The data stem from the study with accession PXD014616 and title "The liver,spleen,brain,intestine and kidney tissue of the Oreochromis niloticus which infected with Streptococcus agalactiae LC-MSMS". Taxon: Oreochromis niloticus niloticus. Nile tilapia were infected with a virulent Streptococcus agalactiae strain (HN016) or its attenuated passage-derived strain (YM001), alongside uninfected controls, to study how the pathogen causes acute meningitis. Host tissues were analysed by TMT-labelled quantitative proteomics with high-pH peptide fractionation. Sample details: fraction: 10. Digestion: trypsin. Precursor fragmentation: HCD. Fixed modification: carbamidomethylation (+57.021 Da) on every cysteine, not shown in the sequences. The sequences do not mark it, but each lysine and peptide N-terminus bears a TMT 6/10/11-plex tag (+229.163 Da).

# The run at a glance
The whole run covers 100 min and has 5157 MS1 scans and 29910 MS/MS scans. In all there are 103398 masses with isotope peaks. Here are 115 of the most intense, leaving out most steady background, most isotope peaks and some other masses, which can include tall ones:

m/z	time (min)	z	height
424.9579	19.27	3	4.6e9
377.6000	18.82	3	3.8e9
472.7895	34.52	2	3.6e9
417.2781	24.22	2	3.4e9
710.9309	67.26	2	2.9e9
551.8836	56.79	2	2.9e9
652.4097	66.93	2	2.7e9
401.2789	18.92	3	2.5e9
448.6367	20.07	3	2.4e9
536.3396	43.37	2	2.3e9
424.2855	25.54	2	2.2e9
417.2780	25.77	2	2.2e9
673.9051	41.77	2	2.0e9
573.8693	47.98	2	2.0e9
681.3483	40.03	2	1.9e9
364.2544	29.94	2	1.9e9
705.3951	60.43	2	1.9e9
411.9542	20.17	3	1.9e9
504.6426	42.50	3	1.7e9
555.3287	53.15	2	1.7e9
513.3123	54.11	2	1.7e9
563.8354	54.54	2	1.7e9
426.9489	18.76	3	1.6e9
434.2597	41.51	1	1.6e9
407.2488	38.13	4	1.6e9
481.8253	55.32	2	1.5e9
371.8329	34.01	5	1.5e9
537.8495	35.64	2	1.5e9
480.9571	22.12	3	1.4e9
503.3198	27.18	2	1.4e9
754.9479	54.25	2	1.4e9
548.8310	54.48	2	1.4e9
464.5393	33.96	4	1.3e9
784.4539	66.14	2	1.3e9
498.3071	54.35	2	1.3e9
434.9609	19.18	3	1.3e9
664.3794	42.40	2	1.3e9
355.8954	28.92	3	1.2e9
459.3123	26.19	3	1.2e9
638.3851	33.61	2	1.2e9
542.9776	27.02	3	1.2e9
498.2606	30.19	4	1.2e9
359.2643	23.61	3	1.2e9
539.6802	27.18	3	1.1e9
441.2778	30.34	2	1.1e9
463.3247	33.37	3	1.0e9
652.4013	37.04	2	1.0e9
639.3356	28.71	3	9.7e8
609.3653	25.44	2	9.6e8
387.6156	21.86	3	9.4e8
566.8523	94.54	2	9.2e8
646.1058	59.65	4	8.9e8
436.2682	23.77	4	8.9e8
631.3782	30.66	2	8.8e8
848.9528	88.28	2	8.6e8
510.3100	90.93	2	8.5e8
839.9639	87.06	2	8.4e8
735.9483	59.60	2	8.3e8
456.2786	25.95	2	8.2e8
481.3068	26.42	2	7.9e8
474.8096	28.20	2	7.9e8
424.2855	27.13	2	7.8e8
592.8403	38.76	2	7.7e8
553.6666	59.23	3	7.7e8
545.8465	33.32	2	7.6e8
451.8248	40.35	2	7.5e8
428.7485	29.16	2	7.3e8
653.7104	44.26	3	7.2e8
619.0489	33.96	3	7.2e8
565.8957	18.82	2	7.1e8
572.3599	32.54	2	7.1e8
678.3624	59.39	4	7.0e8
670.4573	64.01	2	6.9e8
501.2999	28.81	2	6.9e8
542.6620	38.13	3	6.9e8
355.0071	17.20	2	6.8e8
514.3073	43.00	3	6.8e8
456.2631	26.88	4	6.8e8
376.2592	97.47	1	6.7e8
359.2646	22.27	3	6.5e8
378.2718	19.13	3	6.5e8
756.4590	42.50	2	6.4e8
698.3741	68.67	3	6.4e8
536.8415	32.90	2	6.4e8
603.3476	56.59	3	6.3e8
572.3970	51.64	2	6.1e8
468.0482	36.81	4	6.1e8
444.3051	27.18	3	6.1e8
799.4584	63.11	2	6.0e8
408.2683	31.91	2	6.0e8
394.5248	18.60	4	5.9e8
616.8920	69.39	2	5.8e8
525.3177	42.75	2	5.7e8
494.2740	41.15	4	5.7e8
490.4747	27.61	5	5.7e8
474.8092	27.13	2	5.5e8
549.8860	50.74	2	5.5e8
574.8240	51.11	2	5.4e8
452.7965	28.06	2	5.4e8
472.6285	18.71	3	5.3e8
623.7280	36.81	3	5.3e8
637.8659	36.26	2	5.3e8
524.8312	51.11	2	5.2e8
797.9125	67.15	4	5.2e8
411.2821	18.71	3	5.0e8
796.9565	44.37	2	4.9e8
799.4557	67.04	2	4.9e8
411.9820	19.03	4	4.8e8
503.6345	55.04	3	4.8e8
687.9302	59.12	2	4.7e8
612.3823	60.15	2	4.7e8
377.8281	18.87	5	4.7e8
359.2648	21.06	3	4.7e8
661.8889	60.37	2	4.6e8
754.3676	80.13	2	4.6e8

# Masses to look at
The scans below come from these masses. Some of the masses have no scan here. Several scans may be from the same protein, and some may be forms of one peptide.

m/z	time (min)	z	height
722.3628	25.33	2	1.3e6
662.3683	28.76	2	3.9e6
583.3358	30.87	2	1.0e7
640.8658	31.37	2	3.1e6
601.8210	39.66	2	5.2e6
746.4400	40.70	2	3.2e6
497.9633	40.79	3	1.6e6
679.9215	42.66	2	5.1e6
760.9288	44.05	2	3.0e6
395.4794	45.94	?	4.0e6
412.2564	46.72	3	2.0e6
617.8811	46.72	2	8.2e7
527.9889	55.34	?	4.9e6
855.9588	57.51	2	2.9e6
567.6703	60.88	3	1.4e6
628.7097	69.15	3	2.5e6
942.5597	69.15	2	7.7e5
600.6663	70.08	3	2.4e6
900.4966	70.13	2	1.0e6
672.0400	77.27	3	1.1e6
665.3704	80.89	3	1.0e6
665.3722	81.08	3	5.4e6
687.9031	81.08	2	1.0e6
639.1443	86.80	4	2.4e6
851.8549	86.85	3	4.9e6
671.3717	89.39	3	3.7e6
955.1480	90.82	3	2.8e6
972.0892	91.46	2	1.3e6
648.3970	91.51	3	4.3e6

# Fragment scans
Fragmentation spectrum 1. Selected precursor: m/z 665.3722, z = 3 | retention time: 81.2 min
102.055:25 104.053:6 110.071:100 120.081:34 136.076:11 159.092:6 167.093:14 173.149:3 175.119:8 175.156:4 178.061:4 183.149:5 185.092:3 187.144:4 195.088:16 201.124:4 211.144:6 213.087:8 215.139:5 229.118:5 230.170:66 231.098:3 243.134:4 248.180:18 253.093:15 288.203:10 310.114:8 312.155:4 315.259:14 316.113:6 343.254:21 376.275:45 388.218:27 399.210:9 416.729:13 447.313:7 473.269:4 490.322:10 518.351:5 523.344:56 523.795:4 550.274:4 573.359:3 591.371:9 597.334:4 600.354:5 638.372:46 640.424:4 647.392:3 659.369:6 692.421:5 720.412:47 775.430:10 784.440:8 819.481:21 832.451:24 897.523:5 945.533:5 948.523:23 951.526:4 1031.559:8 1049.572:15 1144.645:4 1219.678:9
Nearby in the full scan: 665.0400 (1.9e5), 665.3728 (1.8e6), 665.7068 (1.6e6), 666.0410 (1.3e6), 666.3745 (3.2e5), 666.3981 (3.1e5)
Fragment ions:
* 376.275 = y1 +K
* 523.344 = y2 +F
* 638.372 = y3 +D
* 775.430 = y4 +H
* 388.218 = y4++
* 832.451 = y5 +G
* 416.729 = y5++
* 945.533 = y6 +L
* 473.269 = y6++
* 523.795 = y7++ +T
* 343.254 = b1 +I
* 490.322 = b2 +F
* 591.371 = b3 +T
* 720.412 = b4 +E
* 819.481 = b5 +V
* 948.523 = b6 +E
* 1049.572 = b7 +T
* 1219.678 = b9 +LG
* 573.359 = b3-H2O
* 1031.559 = b7-H2O
* 1144.645 = b8-H2O
* 315.259 = a1
* 692.421 = a4
* 659.369 = precursor-H2O+++
* 167.093 = internal-GH-CO
* 187.144 = internal-TL-CO
* 195.088 = internal-GH
* 201.124 = internal-EV-CO
* 213.087 = internal-TE-H2O
* 215.139 = internal-TL
* 229.118 = internal-EV
* 231.098 = internal-TE
* 253.093 = internal-HD
* 310.114 = internal-GHD
* 102.055 = imm. E
* 110.071 = imm. H
* 120.081 = imm. F
* 230.170 = whole tag
Putative peptide: IFTEVETLGHDFK
Confidence: high
From: Elastin microfibril interfacer 1a (emilin1a, I3IYD9)

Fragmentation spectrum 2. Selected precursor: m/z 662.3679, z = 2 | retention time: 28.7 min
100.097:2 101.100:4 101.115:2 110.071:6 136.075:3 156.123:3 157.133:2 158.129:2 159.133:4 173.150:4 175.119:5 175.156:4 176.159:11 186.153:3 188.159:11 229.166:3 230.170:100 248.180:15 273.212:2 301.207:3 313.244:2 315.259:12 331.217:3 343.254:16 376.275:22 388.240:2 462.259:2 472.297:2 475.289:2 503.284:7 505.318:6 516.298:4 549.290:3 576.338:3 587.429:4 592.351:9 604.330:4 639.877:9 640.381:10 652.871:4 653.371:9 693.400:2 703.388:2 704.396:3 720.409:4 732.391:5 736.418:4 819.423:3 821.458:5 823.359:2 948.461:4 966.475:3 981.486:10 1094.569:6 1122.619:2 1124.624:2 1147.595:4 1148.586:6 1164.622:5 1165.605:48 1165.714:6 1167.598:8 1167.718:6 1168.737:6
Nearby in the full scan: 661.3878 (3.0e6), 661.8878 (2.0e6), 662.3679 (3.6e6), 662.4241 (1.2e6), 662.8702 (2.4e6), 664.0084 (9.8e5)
Fragment ions:
* 376.275 = y1 +K
* 505.318 = y2 +E
* 592.351 = y3 +S
* 720.409 = y4 +Q
* 821.458 = y5 +T
* 981.486 = y6 +C
* 343.254 = b1 +L
* 503.284 = b2 +C
* 604.330 = b3 +T
* 732.391 = b4 +Q
* 819.423 = b5 +S
* 948.461 = b6 +E
* 703.388 = y4-NH3
* 315.259 = a1
* 475.289 = a2
* 576.338 = a3
* 704.396 = a4
* 653.371 = precursor-H2O++
* 230.170 = whole tag
Putative peptide: LCTQSEK
Confidence: high
From: Neuronal membrane glycoprotein M6-a (GPM6A, A0A669DYX8)

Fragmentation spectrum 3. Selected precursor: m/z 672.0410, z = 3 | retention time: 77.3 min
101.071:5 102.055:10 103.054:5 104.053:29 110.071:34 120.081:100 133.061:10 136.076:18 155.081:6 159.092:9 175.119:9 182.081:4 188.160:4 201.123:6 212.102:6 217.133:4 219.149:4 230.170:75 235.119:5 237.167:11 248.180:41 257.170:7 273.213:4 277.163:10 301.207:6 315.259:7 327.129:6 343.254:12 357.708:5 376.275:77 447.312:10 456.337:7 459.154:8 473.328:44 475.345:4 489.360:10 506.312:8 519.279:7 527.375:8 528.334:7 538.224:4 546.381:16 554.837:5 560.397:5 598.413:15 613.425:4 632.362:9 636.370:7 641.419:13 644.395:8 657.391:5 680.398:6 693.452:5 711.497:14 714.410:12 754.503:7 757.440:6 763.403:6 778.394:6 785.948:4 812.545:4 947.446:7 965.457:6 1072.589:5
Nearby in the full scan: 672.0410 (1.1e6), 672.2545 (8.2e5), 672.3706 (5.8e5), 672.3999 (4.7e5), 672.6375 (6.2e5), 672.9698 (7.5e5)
Fragment ions:
* 376.275 = y1 +K
* 257.170 = y2++ +H
* 657.391 = y4 +SG
* 714.410 = y5 +G
* 357.708 = y5++
* 343.254 = b1 +L
* 456.337 = b2 +L
* 527.375 = b3 +A
* 598.413 = b4 +A
* 711.497 = b5 +L
* 1072.589 = b8 +MDD
* 315.259 = a1
* 102.055 = imm. E
* 104.053 = imm. M
* 110.071 = imm. H
* 230.170 = whole tag
Putative peptide: LLAALMDDEVGSGHK
Confidence: high
From: Talin 2 (TLN2, A0A669DFJ1)

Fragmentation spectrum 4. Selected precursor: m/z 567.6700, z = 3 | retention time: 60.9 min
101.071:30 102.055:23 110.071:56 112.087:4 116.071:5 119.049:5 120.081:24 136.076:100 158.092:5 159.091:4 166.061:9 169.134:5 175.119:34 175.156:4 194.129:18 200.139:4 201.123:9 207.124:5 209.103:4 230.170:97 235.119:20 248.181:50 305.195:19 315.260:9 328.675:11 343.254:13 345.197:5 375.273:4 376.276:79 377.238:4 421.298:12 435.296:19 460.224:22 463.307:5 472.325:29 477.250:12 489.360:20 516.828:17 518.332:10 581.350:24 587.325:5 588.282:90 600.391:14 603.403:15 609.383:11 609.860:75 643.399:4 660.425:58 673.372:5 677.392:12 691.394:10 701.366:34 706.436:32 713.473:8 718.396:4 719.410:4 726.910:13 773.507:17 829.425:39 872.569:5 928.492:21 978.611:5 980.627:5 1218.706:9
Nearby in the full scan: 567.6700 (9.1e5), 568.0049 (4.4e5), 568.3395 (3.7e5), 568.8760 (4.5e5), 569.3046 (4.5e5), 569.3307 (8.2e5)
Fragment ions:
* 376.276 = y1 +K
* 489.360 = y2 +L
* 603.403 = y3 +N
* 660.425 = y4 +G
* 773.507 = y5 +I
* 872.569 = y6 +V
* 345.197 = b1 +D
* 460.224 = b2 +D
* 588.282 = b3 +Q
* 701.366 = b4 +I
* 829.425 = b5 +Q
* 928.492 = b6 +V
* 643.399 = y4-NH3
* 673.372 = a4
* 101.071 = imm. Q
* 230.170 = whole tag
Putative peptide: DDQIQVIGNLK
Confidence: high
From: Talin 2 (TLN2, A0A669DFJ1)

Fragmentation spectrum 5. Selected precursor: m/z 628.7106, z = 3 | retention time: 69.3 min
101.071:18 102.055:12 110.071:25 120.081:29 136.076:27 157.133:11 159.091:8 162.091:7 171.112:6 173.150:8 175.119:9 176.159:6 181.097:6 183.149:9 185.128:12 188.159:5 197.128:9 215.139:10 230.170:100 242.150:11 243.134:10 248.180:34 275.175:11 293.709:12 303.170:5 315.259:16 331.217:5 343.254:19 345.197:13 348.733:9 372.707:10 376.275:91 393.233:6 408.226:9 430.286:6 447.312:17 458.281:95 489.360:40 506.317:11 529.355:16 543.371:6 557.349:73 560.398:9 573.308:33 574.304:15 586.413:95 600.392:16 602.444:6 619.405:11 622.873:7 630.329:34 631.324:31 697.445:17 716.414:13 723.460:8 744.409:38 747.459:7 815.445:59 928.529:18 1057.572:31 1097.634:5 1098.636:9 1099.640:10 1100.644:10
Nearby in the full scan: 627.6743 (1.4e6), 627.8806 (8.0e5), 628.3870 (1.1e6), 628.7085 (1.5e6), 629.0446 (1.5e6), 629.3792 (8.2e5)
Fragment ions:
* 376.275 = y1 +K
* 489.360 = y2 +L
* 586.413 = y3 +P
* 293.709 = y3++
* 331.217 = b1 +T
* 574.304 = b3 +QD
* 631.324 = b4 +G
* 744.409 = b5 +I
* 815.445 = b6 +A
* 928.529 = b7 +L
* 1057.572 = b8 +E
* 697.445 = y4-NH3
* 716.414 = a5
* 242.150 = internal-GIA
* 101.071 = imm. Q
* 102.055 = imm. E
* 230.170 = whole tag
Putative peptide: TQDGIALEIQPLK
Confidence: high
From: Calcium-transporting ATPase (LOC100696627, I3IVJ2)

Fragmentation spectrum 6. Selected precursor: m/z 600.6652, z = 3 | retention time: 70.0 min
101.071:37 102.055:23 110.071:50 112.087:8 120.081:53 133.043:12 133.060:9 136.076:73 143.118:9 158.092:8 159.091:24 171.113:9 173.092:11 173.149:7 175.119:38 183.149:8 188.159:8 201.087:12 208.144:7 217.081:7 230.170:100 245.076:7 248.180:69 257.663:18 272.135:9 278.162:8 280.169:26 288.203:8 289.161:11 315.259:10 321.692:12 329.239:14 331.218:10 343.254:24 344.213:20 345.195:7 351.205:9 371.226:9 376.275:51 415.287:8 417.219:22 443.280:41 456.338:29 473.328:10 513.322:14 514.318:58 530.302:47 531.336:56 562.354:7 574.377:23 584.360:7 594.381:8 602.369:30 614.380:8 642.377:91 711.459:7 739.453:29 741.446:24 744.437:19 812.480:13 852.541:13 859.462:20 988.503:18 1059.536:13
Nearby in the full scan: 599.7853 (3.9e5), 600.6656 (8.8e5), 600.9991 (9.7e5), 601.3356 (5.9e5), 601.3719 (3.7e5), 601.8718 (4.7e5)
Fragment ions:
* 175.119 = y1 +R
* 289.161 = y2 +N
* 417.219 = y3 +Q
* 530.302 = y4 +L
* 744.437 = y6 +TI
* 859.462 = y7 +D
* 988.503 = y8 +E
* 1059.536 = y9 +A
* 344.213 = b1 +N
* 443.280 = b2 +V
* 514.318 = b3 +A
* 642.377 = b4 +Q
* 741.446 = b5 +V
* 812.480 = b6 +A
* 158.092 = y1-NH3
* 272.135 = y2-NH3
* 415.287 = a2
* 614.380 = a4
* 101.071 = imm. Q
* 102.055 = imm. E
* 112.087 = imm. R-NH3
* 230.170 = whole tag
Putative peptide: NVAQVAEDTILQNR
Confidence: high
From: Talin 2 (TLN2, A0A669DFJ1)

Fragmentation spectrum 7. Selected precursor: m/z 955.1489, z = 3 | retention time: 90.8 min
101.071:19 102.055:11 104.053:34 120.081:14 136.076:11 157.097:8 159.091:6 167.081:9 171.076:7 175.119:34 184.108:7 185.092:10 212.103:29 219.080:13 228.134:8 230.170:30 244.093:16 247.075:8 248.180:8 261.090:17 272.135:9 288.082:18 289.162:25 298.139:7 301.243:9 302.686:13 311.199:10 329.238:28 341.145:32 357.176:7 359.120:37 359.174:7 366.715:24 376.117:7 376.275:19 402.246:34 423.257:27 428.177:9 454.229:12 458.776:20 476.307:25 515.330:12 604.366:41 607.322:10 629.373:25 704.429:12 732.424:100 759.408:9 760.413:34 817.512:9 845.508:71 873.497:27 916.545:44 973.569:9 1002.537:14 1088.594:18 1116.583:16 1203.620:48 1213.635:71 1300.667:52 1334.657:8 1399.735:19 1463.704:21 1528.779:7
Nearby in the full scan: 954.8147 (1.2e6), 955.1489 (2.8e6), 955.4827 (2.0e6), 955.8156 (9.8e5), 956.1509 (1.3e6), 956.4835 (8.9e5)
Fragment ions:
* 175.119 = y1 +R
* 289.162 = y2 +N
* 402.246 = y3 +L
* 515.330 = y4 +I
* 629.373 = y5 +N
* 760.413 = y6 +M
* 873.497 = y7 +L
* 1002.537 = y8 +E
* 1116.583 = y9 +N
* 1213.635 = y10 +P
* 607.322 = y10++
* 1300.667 = y11 +S
* 1399.735 = y12 +V
* 1528.779 = y13 +E
* 329.238 = b1 +V
* 476.307 = b2 +F
* 604.366 = b3 +Q
* 732.424 = b4 +Q
* 845.508 = b5 +I
* 916.545 = b6 +A
* 973.569 = b7 +G
* 1088.594 = b8 +D
* 1203.620 = b9 +D
* 1334.657 = b10 +M
* 1463.704 = b11 +E
* 272.135 = y2-NH3
* 301.243 = a1
* 704.429 = a4
* 817.512 = a5
* 157.097 = internal-SP-CO
* 167.081 = internal-SP-H2O
* 184.108 = internal-PN-CO
* 185.092 = internal-SP
* 212.103 = internal-PN
* 219.080 = internal-DM-CO
* 228.134 = internal-NI
* 244.093 = internal-NE
* 247.075 = internal-DM
* 261.090 = internal-ME
* 288.082 = internal-GDD
* 341.145 = internal-PNE
* 357.176 = internal-NEL
* 359.120 = internal-AGDD
* 359.174 = internal-LMN
* 376.117 = internal-DME
* 428.177 = internal-SPNE
* 454.229 = internal-PNEL
* 101.071 = imm. Q
* 102.055 = imm. E
* 104.053 = imm. M
* 120.081 = imm. F
* 230.170 = whole tag
Putative peptide: VFQQIAGDDMEVSPNELMNILNR as its M+1 isotope
Confidence: high
From: Calpain, small subunit 1 a (capns1a, A0A669BN37)

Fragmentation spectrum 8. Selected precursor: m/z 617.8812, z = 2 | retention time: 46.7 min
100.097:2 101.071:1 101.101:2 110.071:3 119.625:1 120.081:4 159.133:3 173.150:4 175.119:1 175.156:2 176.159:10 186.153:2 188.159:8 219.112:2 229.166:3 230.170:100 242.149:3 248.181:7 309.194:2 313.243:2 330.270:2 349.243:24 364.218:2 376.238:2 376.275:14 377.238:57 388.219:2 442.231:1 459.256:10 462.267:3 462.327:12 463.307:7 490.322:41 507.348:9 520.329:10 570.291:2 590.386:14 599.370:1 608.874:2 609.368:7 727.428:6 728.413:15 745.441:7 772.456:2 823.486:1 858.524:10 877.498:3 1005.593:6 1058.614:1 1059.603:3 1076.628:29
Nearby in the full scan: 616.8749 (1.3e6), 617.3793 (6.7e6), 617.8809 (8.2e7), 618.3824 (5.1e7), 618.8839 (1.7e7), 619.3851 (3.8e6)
Fragment ions:
* 376.275 = y1 +K
* 463.307 = y2 +S
* 520.329 = y3 +G
* 309.194 = y4++ +P
* 745.441 = y5 +Q
* 858.524 = y6 +L
* 377.238 = b1 +F
* 490.322 = b2 +L
* 772.456 = b5 +QPG
* 599.370 = y4-H2O
* 727.428 = y5-H2O
* 728.413 = y5-NH3
* 364.218 = y5-H2O++
* 349.243 = a1
* 462.327 = a2
* 590.386 = a3
* 608.874 = precursor-H2O++
* 609.368 = precursor-NH3++
* 242.149 = internal-LQ
* 101.071 = imm. Q
* 120.081 = imm. F
* 230.170 = whole tag
Putative peptide: FLQPGSK
Confidence: fairly high
From: Talin 2 (TLN2, A0A669DFJ1)

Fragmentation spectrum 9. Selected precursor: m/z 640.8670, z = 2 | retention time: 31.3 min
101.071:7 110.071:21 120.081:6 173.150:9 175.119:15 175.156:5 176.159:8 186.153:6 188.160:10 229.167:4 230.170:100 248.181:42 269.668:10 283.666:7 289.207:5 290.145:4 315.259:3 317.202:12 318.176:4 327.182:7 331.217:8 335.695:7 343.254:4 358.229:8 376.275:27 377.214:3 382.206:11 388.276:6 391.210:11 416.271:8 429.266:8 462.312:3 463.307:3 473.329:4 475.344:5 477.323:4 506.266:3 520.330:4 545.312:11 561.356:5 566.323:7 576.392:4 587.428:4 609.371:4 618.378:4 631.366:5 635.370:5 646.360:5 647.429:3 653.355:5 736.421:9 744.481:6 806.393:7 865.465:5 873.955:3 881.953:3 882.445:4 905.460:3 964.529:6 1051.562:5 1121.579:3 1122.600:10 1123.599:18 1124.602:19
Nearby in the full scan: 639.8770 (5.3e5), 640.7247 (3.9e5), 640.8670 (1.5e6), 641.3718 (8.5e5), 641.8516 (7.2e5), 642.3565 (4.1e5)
Fragment ions:
* 376.275 = y1 +K
* 475.344 = y2 +V
* 635.370 = y3 +C
* 736.421 = y4 +T
* 865.465 = y5 +E
* 964.529 = y6 +V
* 317.202 = b1 +S
* 416.271 = b2 +V
* 545.312 = b3 +E
* 646.360 = b4 +T
* 806.393 = b5 +C
* 905.460 = b6 +V
* 289.207 = a1
* 388.276 = a2
* 230.170 = whole tag
Putative peptide: SVETCVK
Confidence: high
From: Talin 2 (TLN2, A0A669DFJ1)

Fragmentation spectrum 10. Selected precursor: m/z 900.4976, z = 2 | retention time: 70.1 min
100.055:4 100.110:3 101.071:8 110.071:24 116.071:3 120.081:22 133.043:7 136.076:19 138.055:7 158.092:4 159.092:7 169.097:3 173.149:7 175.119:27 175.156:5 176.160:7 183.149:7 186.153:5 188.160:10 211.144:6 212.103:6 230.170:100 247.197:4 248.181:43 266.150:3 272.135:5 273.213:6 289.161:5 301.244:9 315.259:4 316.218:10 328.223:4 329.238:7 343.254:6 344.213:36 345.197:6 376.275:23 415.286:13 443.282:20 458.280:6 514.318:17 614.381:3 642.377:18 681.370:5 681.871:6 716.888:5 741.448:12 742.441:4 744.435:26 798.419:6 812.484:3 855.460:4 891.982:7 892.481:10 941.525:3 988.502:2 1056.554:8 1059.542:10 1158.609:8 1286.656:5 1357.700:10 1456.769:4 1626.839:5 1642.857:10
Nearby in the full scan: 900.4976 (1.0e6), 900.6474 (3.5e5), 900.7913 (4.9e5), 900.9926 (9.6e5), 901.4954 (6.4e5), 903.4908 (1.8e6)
Same neutral mass as scan 6, at another charge and at about the same time. Recurring here: scan 6's b4, b5, b6, y1, y2, y6, y8 and y9.
Fragment ions:
* 175.119 = y1 +R
* 289.161 = y2 +N
* 744.435 = y6
* 988.502 = y8 +ED
* 1059.542 = y9 +A
* 1158.609 = y10 +V
* 1357.700 = y12 +AQ
* 1456.769 = y13 +V
* 344.213 = b1 +N
* 443.282 = b2 +V
* 514.318 = b3 +A
* 642.377 = b4 +Q
* 741.448 = b5 +V
* 812.484 = b6 +A
* 941.525 = b7 +E
* 1056.554 = b8 +D
* 158.092 = y1-NH3
* 272.135 = y2-NH3
* 316.218 = a1
* 415.286 = a2
* 614.381 = a4
* 891.982 = precursor-NH3++
* 328.223 = internal-TIL
* 101.071 = imm. Q
* 230.170 = whole tag
* 892.481 = precursor-NH3++ isotope
Putative peptide: NVAQVAEDTILQNR
Confidence: high
From: Talin 2 (TLN2, A0A669DFJ1)

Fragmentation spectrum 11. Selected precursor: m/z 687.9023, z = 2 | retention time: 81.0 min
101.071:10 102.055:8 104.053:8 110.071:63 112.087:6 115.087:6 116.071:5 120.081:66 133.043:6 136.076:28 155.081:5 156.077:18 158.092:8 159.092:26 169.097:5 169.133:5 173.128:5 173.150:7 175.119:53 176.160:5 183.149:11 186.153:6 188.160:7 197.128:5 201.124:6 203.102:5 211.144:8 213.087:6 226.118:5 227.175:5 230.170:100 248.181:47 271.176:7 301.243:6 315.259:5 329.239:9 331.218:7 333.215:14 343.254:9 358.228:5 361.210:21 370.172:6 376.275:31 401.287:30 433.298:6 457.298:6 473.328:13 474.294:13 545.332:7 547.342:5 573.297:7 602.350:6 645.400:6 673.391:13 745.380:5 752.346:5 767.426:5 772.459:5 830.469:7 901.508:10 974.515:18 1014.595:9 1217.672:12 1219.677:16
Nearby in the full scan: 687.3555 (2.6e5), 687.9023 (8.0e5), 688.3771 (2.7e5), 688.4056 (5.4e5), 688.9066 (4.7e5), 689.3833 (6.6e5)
Fragment ions:
* 175.119 = y1 +R
* 401.287 = y3 +LL
* 830.469 = y8
* 901.508 = y9 +A
* 1014.595 = y10 +L
* 361.210 = b1 +M
* 474.294 = b2 +L
* 545.332 = b3 +A
* 602.350 = b4 +G
* 673.391 = b5 +A
* 772.459 = b6 +V
* 974.515 = b8 +SD
* 158.092 = y1-NH3
* 271.176 = y2-NH3
* 333.215 = a1
* 104.053 = imm. M
* 112.087 = imm. R-NH3
* 230.170 = whole tag
Putative peptide: MLAGAVSDLLR
Confidence: high
From: Talin 2 (TLN2, A0A669DFJ1)

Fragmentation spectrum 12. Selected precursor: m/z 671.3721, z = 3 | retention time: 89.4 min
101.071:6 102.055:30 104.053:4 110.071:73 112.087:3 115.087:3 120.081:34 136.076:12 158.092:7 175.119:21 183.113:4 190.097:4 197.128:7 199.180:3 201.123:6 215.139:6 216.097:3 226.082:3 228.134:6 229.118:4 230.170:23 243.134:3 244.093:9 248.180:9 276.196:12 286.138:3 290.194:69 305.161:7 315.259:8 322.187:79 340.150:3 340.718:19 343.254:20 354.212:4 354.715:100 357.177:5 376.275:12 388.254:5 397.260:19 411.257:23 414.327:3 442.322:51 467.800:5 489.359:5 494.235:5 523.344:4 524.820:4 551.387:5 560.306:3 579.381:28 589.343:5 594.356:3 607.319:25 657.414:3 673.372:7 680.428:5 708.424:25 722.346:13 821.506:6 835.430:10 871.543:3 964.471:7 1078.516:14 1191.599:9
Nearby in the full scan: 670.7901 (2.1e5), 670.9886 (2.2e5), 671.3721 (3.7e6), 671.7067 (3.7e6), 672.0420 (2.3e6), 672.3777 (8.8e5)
Fragment ions:
* 175.119 = y1 +R
* 322.187 = y2 +F
* 494.235 = y4 +GD
* 607.319 = y5 +L
* 722.346 = y6 +D
* 835.430 = y7 +L
* 964.471 = y8 +E
* 1078.516 = y9 +N
* 1191.599 = y10 +L
* 343.254 = b1 +I
* 442.322 = b2 +V
* 579.381 = b3 +H
* 290.194 = b3++
* 708.424 = b4 +E
* 354.715 = b4++
* 821.506 = b5 +I
* 411.257 = b5++
* 467.800 = b6++ +L
* 524.820 = b7++ +N
* 589.343 = b8++ +E
* 158.092 = y1-NH3
* 305.161 = y2-NH3
* 315.259 = a1
* 414.327 = a2
* 551.387 = a3
* 680.428 = a4
* 201.123 = internal-LD-CO
* 215.139 = internal-EI-CO
* 216.097 = internal-NE-CO
* 226.082 = internal-NE-H2O
* 228.134 = internal-LN
* 229.118 = internal-LD
* 243.134 = internal-EI
* 244.093 = internal-NE
* 286.138 = internal-DLG
* 357.177 = internal-LNE
* 102.055 = imm. E
* 110.071 = imm. H
* 112.087 = imm. R-NH3
* 120.081 = imm. F
* 230.170 = whole tag
Putative peptide: IVHEILNELDLGDFR
Confidence: high
From: histidine--tRNA ligase (HARS2, A0A669C0W9)

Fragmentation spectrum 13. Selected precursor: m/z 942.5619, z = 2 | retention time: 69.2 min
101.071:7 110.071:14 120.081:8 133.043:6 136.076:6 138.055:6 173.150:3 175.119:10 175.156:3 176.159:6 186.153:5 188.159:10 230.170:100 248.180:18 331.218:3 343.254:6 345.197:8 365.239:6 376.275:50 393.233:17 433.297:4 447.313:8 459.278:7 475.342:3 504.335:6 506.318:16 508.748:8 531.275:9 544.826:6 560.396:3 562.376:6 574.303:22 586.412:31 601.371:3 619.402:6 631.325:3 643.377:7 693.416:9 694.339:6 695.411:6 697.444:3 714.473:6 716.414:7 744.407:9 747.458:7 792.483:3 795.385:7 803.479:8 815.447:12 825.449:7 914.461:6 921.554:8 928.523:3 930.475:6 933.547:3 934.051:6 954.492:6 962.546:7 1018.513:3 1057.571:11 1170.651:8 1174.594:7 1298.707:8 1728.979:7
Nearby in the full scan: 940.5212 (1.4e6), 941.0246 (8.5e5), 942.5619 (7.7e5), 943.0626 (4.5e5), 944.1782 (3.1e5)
The same neutral mass as scan 5, in a different charge state and at about the same time. Recurring here: that scan's b3, b4, b5, b6, b7, b8, y1 and y3.
Fragment ions:
* 376.275 = y1 +K
* 586.412 = y3 +PL
* 714.473 = y4 +Q
* 331.218 = b1 +T
* 459.278 = b2 +Q
* 574.303 = b3 +D
* 631.325 = b4 +G
* 744.407 = b5 +I
* 815.447 = b6 +A
* 928.523 = b7 +L
* 1057.571 = b8 +E
* 1170.651 = b9 +I
* 1298.707 = b10 +Q
* 697.444 = y4-NH3
* 716.414 = a5
* 934.051 = precursor-NH3++
* 101.071 = imm. Q
* 230.170 = whole tag
Putative peptide: TQDGIALEIQPLK
Confidence: high
From: Calcium-transporting ATPase (LOC100696627, I3IVJ2)

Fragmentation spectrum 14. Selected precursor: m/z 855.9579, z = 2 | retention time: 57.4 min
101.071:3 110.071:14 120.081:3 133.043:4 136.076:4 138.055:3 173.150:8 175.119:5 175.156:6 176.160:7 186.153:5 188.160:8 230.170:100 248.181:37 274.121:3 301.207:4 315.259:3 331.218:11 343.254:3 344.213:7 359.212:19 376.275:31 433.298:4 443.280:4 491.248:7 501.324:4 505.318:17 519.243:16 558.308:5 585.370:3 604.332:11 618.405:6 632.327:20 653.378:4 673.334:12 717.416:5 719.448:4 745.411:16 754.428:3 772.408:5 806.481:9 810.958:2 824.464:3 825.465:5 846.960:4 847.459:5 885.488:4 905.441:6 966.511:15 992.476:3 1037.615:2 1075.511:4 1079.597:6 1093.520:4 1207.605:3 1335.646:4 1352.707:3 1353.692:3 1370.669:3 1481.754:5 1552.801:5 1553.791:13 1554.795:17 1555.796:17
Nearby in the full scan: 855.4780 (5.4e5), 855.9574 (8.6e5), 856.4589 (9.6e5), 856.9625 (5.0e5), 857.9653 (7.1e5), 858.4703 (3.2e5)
Fragment ions:
* 376.275 = y1 +K
* 505.318 = y2 +E
* 618.405 = y3 +I
* 719.448 = y4 +T
* 806.481 = y5 +S
* 966.511 = y6 +C
* 1079.597 = y7 +I
* 1352.707 = y9 +CL
* 359.212 = b1 +E
* 519.243 = b2 +C
* 632.327 = b3 +L
* 745.411 = b4 +I
* 905.441 = b5 +C
* 992.476 = b6 +S
* 1093.520 = b7 +T
* 1335.646 = b9 +IE
* 1075.511 = b7-H2O
* 331.218 = a1
* 491.248 = a2
* 604.332 = a3
* 717.416 = a4
* 846.960 = precursor-H2O++
* 133.043 = imm. C(cam)
* 230.170 = whole tag
* 847.459 = precursor-H2O++ isotope
Putative peptide: ECLICSTIEK
Confidence: high
From: Elastin microfibril interfacer 1a (emilin1a, I3IYD9)

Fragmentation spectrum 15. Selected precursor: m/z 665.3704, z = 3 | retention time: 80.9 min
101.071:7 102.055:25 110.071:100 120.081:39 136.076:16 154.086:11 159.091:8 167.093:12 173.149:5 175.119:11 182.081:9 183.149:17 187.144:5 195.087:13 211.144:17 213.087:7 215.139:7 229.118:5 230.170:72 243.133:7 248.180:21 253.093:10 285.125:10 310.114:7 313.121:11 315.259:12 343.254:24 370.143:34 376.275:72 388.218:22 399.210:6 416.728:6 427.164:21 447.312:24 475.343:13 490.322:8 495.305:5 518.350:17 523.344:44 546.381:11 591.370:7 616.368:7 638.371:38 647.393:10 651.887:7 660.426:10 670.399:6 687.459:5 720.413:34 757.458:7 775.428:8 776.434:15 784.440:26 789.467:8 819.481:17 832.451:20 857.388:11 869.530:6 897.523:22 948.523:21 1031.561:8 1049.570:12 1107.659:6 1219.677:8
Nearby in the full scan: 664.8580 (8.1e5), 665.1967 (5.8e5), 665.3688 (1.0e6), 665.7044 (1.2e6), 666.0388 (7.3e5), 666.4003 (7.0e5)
Same precursor as scan 1 and at about the same time. The peaks in common include scan 1's b9, y1, y2, y3, y4, y4++, y5 and y5++.
Fragment ions:
* 376.275 = y1 +K
* 523.344 = y2 +F
* 638.371 = y3 +D
* 775.428 = y4 +H
* 388.218 = y4++
* 832.451 = y5 +G
* 416.728 = y5++
* 343.254 = b1 +I
* 490.322 = b2 +F
* 591.370 = b3 +T
* 720.413 = b4 +E
* 819.481 = b5 +V
* 948.523 = b6 +E
* 1049.570 = b7 +T
* 1219.677 = b9 +LG
* 1031.561 = b7-H2O
* 315.259 = a1
* 167.093 = internal-GH-CO
* 187.144 = internal-TL-CO
* 195.087 = internal-GH
* 215.139 = internal-TL
* 229.118 = internal-EV
* 253.093 = internal-HD
* 310.114 = internal-GHD
* 102.055 = imm. E
* 110.071 = imm. H
* 120.081 = imm. F
* 230.170 = whole tag
Putative peptide: IFTEVETLGHDFK
Confidence: high
From: Elastin microfibril interfacer 1a (emilin1a, I3IYD9)

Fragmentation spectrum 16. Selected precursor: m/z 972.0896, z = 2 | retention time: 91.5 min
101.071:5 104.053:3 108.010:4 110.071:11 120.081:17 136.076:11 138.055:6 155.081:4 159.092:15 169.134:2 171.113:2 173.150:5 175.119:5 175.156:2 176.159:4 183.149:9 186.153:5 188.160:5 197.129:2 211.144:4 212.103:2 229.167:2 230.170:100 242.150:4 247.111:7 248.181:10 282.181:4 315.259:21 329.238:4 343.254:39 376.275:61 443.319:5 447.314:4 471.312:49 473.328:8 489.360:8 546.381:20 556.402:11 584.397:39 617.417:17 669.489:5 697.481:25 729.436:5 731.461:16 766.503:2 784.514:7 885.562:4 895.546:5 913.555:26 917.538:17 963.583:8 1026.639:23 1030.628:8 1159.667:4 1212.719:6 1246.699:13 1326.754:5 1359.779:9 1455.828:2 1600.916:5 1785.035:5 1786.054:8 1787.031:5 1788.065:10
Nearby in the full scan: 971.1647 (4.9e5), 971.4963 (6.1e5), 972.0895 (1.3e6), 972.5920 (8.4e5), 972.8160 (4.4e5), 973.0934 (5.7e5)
Fragment ions:
* 376.275 = y1 +K
* 489.360 = y2 +I
* 546.381 = y3 +G
* 617.417 = y4 +A
* 731.461 = y5 +N
* 917.538 = y6 +W
* 1030.628 = y7 +L
* 1159.667 = y8 +E
* 1246.699 = y9 +S
* 1359.779 = y10 +I
* 1600.916 = y12 +QL
* 343.254 = b1 +L
* 471.312 = b2 +Q
* 584.397 = b3 +L
* 697.481 = b4 +I
* 784.514 = b5 +S
* 913.555 = b6 +E
* 1026.639 = b7 +L
* 1212.719 = b8 +W
* 1326.754 = b9 +N
* 1455.828 = y11-NH3
* 766.503 = b5-H2O
* 895.546 = b6-H2O
* 315.259 = a1
* 443.319 = a2
* 556.402 = a3
* 669.489 = a4
* 885.562 = a6
* 963.583 = precursor-NH3++
* 171.113 = internal-GI
* 242.150 = internal-QL
* 101.071 = imm. Q
* 159.092 = imm. W
* 230.170 = whole tag
Putative peptide: LQLISELWNAGIK
Confidence: high
From: histidine--tRNA ligase (HARS2, A0A669C0W9)

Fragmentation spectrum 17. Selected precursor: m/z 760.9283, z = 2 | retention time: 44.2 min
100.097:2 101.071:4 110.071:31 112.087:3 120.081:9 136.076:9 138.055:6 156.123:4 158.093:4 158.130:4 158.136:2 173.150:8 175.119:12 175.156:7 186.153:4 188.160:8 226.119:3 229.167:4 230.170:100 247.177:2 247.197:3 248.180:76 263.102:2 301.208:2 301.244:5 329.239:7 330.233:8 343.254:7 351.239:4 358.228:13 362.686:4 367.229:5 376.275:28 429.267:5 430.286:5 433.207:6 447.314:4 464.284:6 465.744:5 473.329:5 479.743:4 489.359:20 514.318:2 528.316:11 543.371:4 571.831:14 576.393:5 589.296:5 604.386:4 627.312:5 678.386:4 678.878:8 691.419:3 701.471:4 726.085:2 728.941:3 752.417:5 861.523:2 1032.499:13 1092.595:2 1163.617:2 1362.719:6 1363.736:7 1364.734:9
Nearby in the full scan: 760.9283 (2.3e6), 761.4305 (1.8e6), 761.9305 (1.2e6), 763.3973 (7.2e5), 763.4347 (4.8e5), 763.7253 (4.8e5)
Fragment ions:
* 376.275 = y1 +K
* 489.359 = y2 +I
* 604.386 = y3 +D
* 691.419 = y4 +S
* 861.523 = y6 +GL
* 1092.595 = y8 +CA
* 358.228 = b1 +Q
* 429.267 = b2 +A
* 589.296 = b3 +C
* 1032.499 = b8
* 330.233 = a1
* 752.417 = precursor-NH3++
* 101.071 = imm. Q
* 230.170 = whole tag
Putative peptide: QACAGLSDIK
Confidence: high
From: histidine--tRNA ligase (HARS2, A0A669C0W9)

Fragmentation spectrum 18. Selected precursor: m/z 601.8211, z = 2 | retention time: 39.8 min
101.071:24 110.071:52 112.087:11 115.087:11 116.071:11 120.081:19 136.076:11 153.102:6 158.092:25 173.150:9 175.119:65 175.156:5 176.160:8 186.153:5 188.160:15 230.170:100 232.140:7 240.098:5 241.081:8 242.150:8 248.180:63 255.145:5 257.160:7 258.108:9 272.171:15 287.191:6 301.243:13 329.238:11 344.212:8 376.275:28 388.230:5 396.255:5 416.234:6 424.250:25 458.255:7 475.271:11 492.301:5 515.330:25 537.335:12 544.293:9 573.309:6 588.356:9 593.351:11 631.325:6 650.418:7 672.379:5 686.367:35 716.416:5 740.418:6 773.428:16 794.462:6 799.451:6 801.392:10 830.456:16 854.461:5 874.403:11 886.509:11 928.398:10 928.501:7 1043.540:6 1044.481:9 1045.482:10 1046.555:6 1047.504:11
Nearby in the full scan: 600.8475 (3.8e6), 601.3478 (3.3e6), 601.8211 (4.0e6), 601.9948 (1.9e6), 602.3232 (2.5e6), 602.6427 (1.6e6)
Fragment ions:
* 175.119 = y1 +R
* 874.403 = y7
* 329.238 = b1 +V
* 492.301 = b2 +Y
* 593.351 = b3 +T
* 740.418 = b4 +F
* 854.461 = b5 +N
* 158.092 = y1-NH3
* 301.243 = a1
* 112.087 = imm. R-NH3
* 120.081 = imm. F
* 136.076 = imm. Y
* 230.170 = whole tag
Putative peptide: VYTFNSSR
Confidence: fairly high
From: Calcium-transporting ATPase (LOC100696627, I3IVJ2)

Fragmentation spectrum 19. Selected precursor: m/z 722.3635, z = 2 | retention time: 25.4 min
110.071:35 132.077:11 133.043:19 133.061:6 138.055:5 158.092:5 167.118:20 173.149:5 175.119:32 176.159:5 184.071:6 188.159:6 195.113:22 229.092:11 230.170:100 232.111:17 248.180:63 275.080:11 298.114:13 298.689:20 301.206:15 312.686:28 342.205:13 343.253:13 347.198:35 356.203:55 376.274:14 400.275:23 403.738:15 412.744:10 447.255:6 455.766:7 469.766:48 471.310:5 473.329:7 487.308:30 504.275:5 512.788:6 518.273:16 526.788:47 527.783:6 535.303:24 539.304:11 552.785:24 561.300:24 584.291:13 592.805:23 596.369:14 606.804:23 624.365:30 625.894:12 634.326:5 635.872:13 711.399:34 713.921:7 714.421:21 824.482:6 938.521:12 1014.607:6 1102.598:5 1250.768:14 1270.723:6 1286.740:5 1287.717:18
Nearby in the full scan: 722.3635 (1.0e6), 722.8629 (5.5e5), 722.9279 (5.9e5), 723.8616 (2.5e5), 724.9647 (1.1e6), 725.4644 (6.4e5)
Fragment ions:
* 133.061 = y1 +N
* 301.206 = b1 +A
* 400.275 = b2 +V
* 487.308 = b3 +S
* 624.365 = b4 +H
* 711.399 = b5 +S
* 356.203 = b5++
* 824.482 = b6 +L
* 412.744 = b6++
* 938.521 = b7 +N
* 469.766 = b7++
* 526.788 = b8++ +N
* 606.804 = b9++ +C
* 347.198 = b5-H2O++
* 403.738 = b6-H2O++
* 518.273 = b8-NH3++
* 596.369 = a4
* 110.071 = imm. H
* 133.043 = imm. C(cam)
* 230.170 = whole tag
Putative peptide: AVSHSLNNCVN
Confidence: high
From: Talin 2 (TLN2, A0A669DFJ1)

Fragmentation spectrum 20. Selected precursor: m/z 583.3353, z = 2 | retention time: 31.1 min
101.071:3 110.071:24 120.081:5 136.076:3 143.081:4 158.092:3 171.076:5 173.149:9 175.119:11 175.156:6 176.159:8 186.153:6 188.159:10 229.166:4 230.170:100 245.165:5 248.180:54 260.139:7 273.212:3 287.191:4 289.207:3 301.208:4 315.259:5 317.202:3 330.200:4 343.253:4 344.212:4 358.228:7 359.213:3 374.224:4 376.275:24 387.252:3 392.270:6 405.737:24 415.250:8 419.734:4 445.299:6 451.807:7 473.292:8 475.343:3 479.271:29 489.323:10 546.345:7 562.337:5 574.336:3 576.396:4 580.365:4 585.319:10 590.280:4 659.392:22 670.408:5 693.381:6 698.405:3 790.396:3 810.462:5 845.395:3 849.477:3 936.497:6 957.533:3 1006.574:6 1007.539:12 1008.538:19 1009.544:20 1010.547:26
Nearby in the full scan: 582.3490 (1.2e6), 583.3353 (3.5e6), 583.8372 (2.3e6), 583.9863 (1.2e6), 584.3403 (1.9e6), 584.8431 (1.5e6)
Fragment ions:
* 376.275 = y1 +K
* 562.337 = y3 +GE
* 693.381 = y4 +M
* 849.477 = y6 +GV
* 317.202 = b1 +S
* 374.224 = b2 +G
* 473.292 = b3 +V
* 790.396 = b6 +MGE
* 289.207 = a1
* 445.299 = a3
* 574.336 = precursor-H2O++
* 230.170 = whole tag
Putative peptide: SGVMGEK
Confidence: fairly high
From: H/ACA ribonucleoprotein complex subunit DKC1 (DKC1, I3K8L7)

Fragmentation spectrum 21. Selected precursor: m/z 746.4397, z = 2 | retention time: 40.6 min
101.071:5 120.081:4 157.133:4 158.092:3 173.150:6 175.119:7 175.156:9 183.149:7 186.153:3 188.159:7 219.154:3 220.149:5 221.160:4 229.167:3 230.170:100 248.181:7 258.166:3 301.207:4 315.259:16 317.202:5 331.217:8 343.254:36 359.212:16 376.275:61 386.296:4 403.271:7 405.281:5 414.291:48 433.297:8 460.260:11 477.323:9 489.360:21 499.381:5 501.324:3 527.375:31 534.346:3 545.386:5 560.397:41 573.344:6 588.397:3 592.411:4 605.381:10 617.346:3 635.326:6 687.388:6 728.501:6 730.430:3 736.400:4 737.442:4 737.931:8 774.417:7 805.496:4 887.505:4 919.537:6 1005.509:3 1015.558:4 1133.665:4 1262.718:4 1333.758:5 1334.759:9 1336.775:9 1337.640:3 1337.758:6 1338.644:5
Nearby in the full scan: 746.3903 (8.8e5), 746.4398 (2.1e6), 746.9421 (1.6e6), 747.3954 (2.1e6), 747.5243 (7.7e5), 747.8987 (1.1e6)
Fragment ions:
* 376.275 = y1 +K
* 477.323 = y2 +T
* 605.381 = y3 +Q
* 805.496 = y5 +SI
* 919.537 = y6 +N
* 1133.665 = y8 +TI
* 359.212 = b1 +E
* 460.260 = b2 +T
* 573.344 = b3 +I
* 687.388 = b4 +N
* 774.417 = b5 +S
* 887.505 = b6 +I
* 1015.558 = b7 +Q
* 331.217 = a1
* 737.442 = precursor-H2O++
* 737.931 = precursor-NH3++
* 101.071 = imm. Q
* 230.170 = whole tag
Putative peptide: ETINSIQTK
Confidence: high
From: Elastin microfibril interfacer 1a (emilin1a, I3IYD9)

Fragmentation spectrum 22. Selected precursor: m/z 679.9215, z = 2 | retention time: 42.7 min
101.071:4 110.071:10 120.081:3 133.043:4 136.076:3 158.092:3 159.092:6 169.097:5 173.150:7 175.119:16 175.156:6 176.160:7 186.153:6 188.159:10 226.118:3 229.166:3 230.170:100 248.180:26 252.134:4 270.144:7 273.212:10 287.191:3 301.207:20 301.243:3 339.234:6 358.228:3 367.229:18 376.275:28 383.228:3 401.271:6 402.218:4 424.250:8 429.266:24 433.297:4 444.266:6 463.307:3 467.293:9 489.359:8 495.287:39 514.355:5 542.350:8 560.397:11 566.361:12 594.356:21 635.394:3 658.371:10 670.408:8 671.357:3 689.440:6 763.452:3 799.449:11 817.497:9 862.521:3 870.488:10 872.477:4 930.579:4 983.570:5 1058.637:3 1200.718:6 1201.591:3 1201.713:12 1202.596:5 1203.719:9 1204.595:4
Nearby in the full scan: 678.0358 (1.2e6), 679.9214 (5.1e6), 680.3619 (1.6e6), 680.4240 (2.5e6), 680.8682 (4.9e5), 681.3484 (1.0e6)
Fragment ions:
* 376.275 = y1 +K
* 489.359 = y2 +I
* 560.397 = y3 +A
* 689.440 = y4 +E
* 817.497 = y5 +Q
* 930.579 = y6 +I
* 1058.637 = y7 +Q
* 301.207 = b1 +A
* 429.266 = b2 +Q
* 542.350 = b3 +I
* 670.408 = b4 +Q
* 799.449 = b5 +E
* 870.488 = b6 +A
* 983.570 = b7 +I
* 273.212 = a1
* 401.271 = a2
* 514.355 = a3
* 101.071 = imm. Q
* 230.170 = whole tag
Putative peptide: AQIQEAIK
Confidence: high
From: histidine--tRNA ligase (HARS2, A0A669C0W9)

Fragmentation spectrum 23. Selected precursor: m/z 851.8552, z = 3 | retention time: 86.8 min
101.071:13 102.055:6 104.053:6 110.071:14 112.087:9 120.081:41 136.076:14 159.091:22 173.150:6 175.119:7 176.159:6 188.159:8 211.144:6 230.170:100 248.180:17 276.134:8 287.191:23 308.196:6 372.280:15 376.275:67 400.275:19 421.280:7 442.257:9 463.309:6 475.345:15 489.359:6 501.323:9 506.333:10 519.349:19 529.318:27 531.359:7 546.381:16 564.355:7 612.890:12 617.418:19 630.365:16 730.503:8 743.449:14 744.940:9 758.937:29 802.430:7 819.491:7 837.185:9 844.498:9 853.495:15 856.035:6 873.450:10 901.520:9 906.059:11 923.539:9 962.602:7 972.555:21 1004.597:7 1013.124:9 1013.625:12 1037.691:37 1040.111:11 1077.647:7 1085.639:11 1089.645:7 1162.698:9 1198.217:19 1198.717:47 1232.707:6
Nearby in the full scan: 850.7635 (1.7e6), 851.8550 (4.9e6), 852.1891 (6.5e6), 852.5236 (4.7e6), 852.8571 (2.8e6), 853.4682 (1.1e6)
Fragment ions:
* 376.275 = y1 +K
* 475.345 = y2 +V
* 546.381 = y3 +A
* 617.418 = y4 +A
* 730.503 = y5 +I
* 1037.691 = y8 +PPL
* 519.349 = y8++
* 906.059 = y15++
* 962.602 = y16++ +L
* 1013.124 = y17++ +T
* 1077.647 = y18++ +E
* 287.191 = b1 +G
* 400.275 = b2 +L
* 529.318 = b3 +E
* 630.365 = b4 +T
* 743.449 = b5 +L
* 844.498 = b6 +T
* 901.520 = b7 +G
* 972.555 = b8 +A
* 1085.639 = b9 +L
* 1232.707 = b10 +F
* 758.937 = b12++ +QR
* 1004.597 = b17++
* 1040.111 = b18++ +A
* 1089.645 = b19++ +V
* 372.280 = a2
* 501.323 = a3
* 211.144 = internal-PL
* 276.134 = internal-FQ
* 308.196 = internal-PPL
* 421.280 = internal-PPLI
* 101.071 = imm. Q
* 102.055 = imm. E
* 112.087 = imm. R-NH3
* 120.081 = imm. F
* 230.170 = whole tag
* 1013.625 = y17++ isotope
Putative peptide: GLETLTGALFQRPPLIAAVK
Confidence: high
From: H/ACA ribonucleoprotein complex subunit DKC1 (DKC1, I3K8L7)

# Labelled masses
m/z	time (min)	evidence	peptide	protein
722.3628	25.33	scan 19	AVSHSLNNCVN	TLN2
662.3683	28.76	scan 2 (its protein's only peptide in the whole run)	LCTQSEK	GPM6A (rests on one peptide)
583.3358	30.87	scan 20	SGVMGEK	DKC1
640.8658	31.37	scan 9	SVETCVK	TLN2
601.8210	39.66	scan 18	VYTFNSSR	Calcium-transporting ATPase (I3IVJ2)
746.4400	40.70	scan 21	ETINSIQTK	emilin1a
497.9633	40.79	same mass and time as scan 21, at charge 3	ETINSIQTK	emilin1a
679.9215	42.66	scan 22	AQIQEAIK	HARS2
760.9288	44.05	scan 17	QACAGLSDIK	HARS2
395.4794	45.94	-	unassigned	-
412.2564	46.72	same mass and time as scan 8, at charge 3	FLQPGSK	TLN2
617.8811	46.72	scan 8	FLQPGSK	TLN2
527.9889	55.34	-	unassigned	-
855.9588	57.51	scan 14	ECLICSTIEK	emilin1a
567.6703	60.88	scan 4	DDQIQVIGNLK	TLN2
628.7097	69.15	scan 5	TQDGIALEIQPLK	Calcium-transporting ATPase (I3IVJ2)
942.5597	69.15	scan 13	TQDGIALEIQPLK	Calcium-transporting ATPase (I3IVJ2)
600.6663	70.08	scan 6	NVAQVAEDTILQNR	TLN2
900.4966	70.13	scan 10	NVAQVAEDTILQNR	TLN2
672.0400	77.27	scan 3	LLAALMDDEVGSGHK	TLN2
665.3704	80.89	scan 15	IFTEVETLGHDFK	emilin1a
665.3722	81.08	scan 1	IFTEVETLGHDFK	emilin1a
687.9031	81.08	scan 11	MLAGAVSDLLR	TLN2
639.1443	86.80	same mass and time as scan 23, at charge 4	GLETLTGALFQRPPLIAAVK	DKC1
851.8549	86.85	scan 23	GLETLTGALFQRPPLIAAVK	DKC1
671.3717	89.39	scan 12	IVHEILNELDLGDFR	HARS2
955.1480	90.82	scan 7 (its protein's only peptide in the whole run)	VFQQIAGDDMEVSPNELMNILNR as its M+1 isotope	capns1a (rests on one peptide)
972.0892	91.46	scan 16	LQLISELWNAGIK	HARS2
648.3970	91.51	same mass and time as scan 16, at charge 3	LQLISELWNAGIK	HARS2

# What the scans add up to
- Scans 1, 14, 15 and 21: 3 peptides of Elastin microfibril interfacer 1a (emilin1a, I3IYD9). These scans cover residues 189-197 and 535-557 of its 1023 residues.
- Scans 3, 4, 6, 8, 9, 10, 11 and 19: 7 peptides of Talin 2 (TLN2, A0A669DFJ1). These scans cover residues 598-612, 619-629, 693-706, 751-757, 997-1003, 1195-1205 and 1299-1309 of its 2544 residues.
- Scans 5, 13 and 18: 2 peptides of Calcium-transporting ATPase (LOC100696627, I3IVJ2). These scans cover residues 316-328 and 570-577 of its 1267 residues.
- Scans 12, 16, 17 and 22: 4 peptides of histidine--tRNA ligase (HARS2, A0A669C0W9). These scans cover residues 5-12, 193-207, 293-302 and 434-446 of its 513 residues.
- Scans 20 and 23: 2 peptides of H/ACA ribonucleoprotein complex subunit DKC1 (DKC1, I3K8L7). These scans cover residues 168-187 and 247-253 of its 501 residues.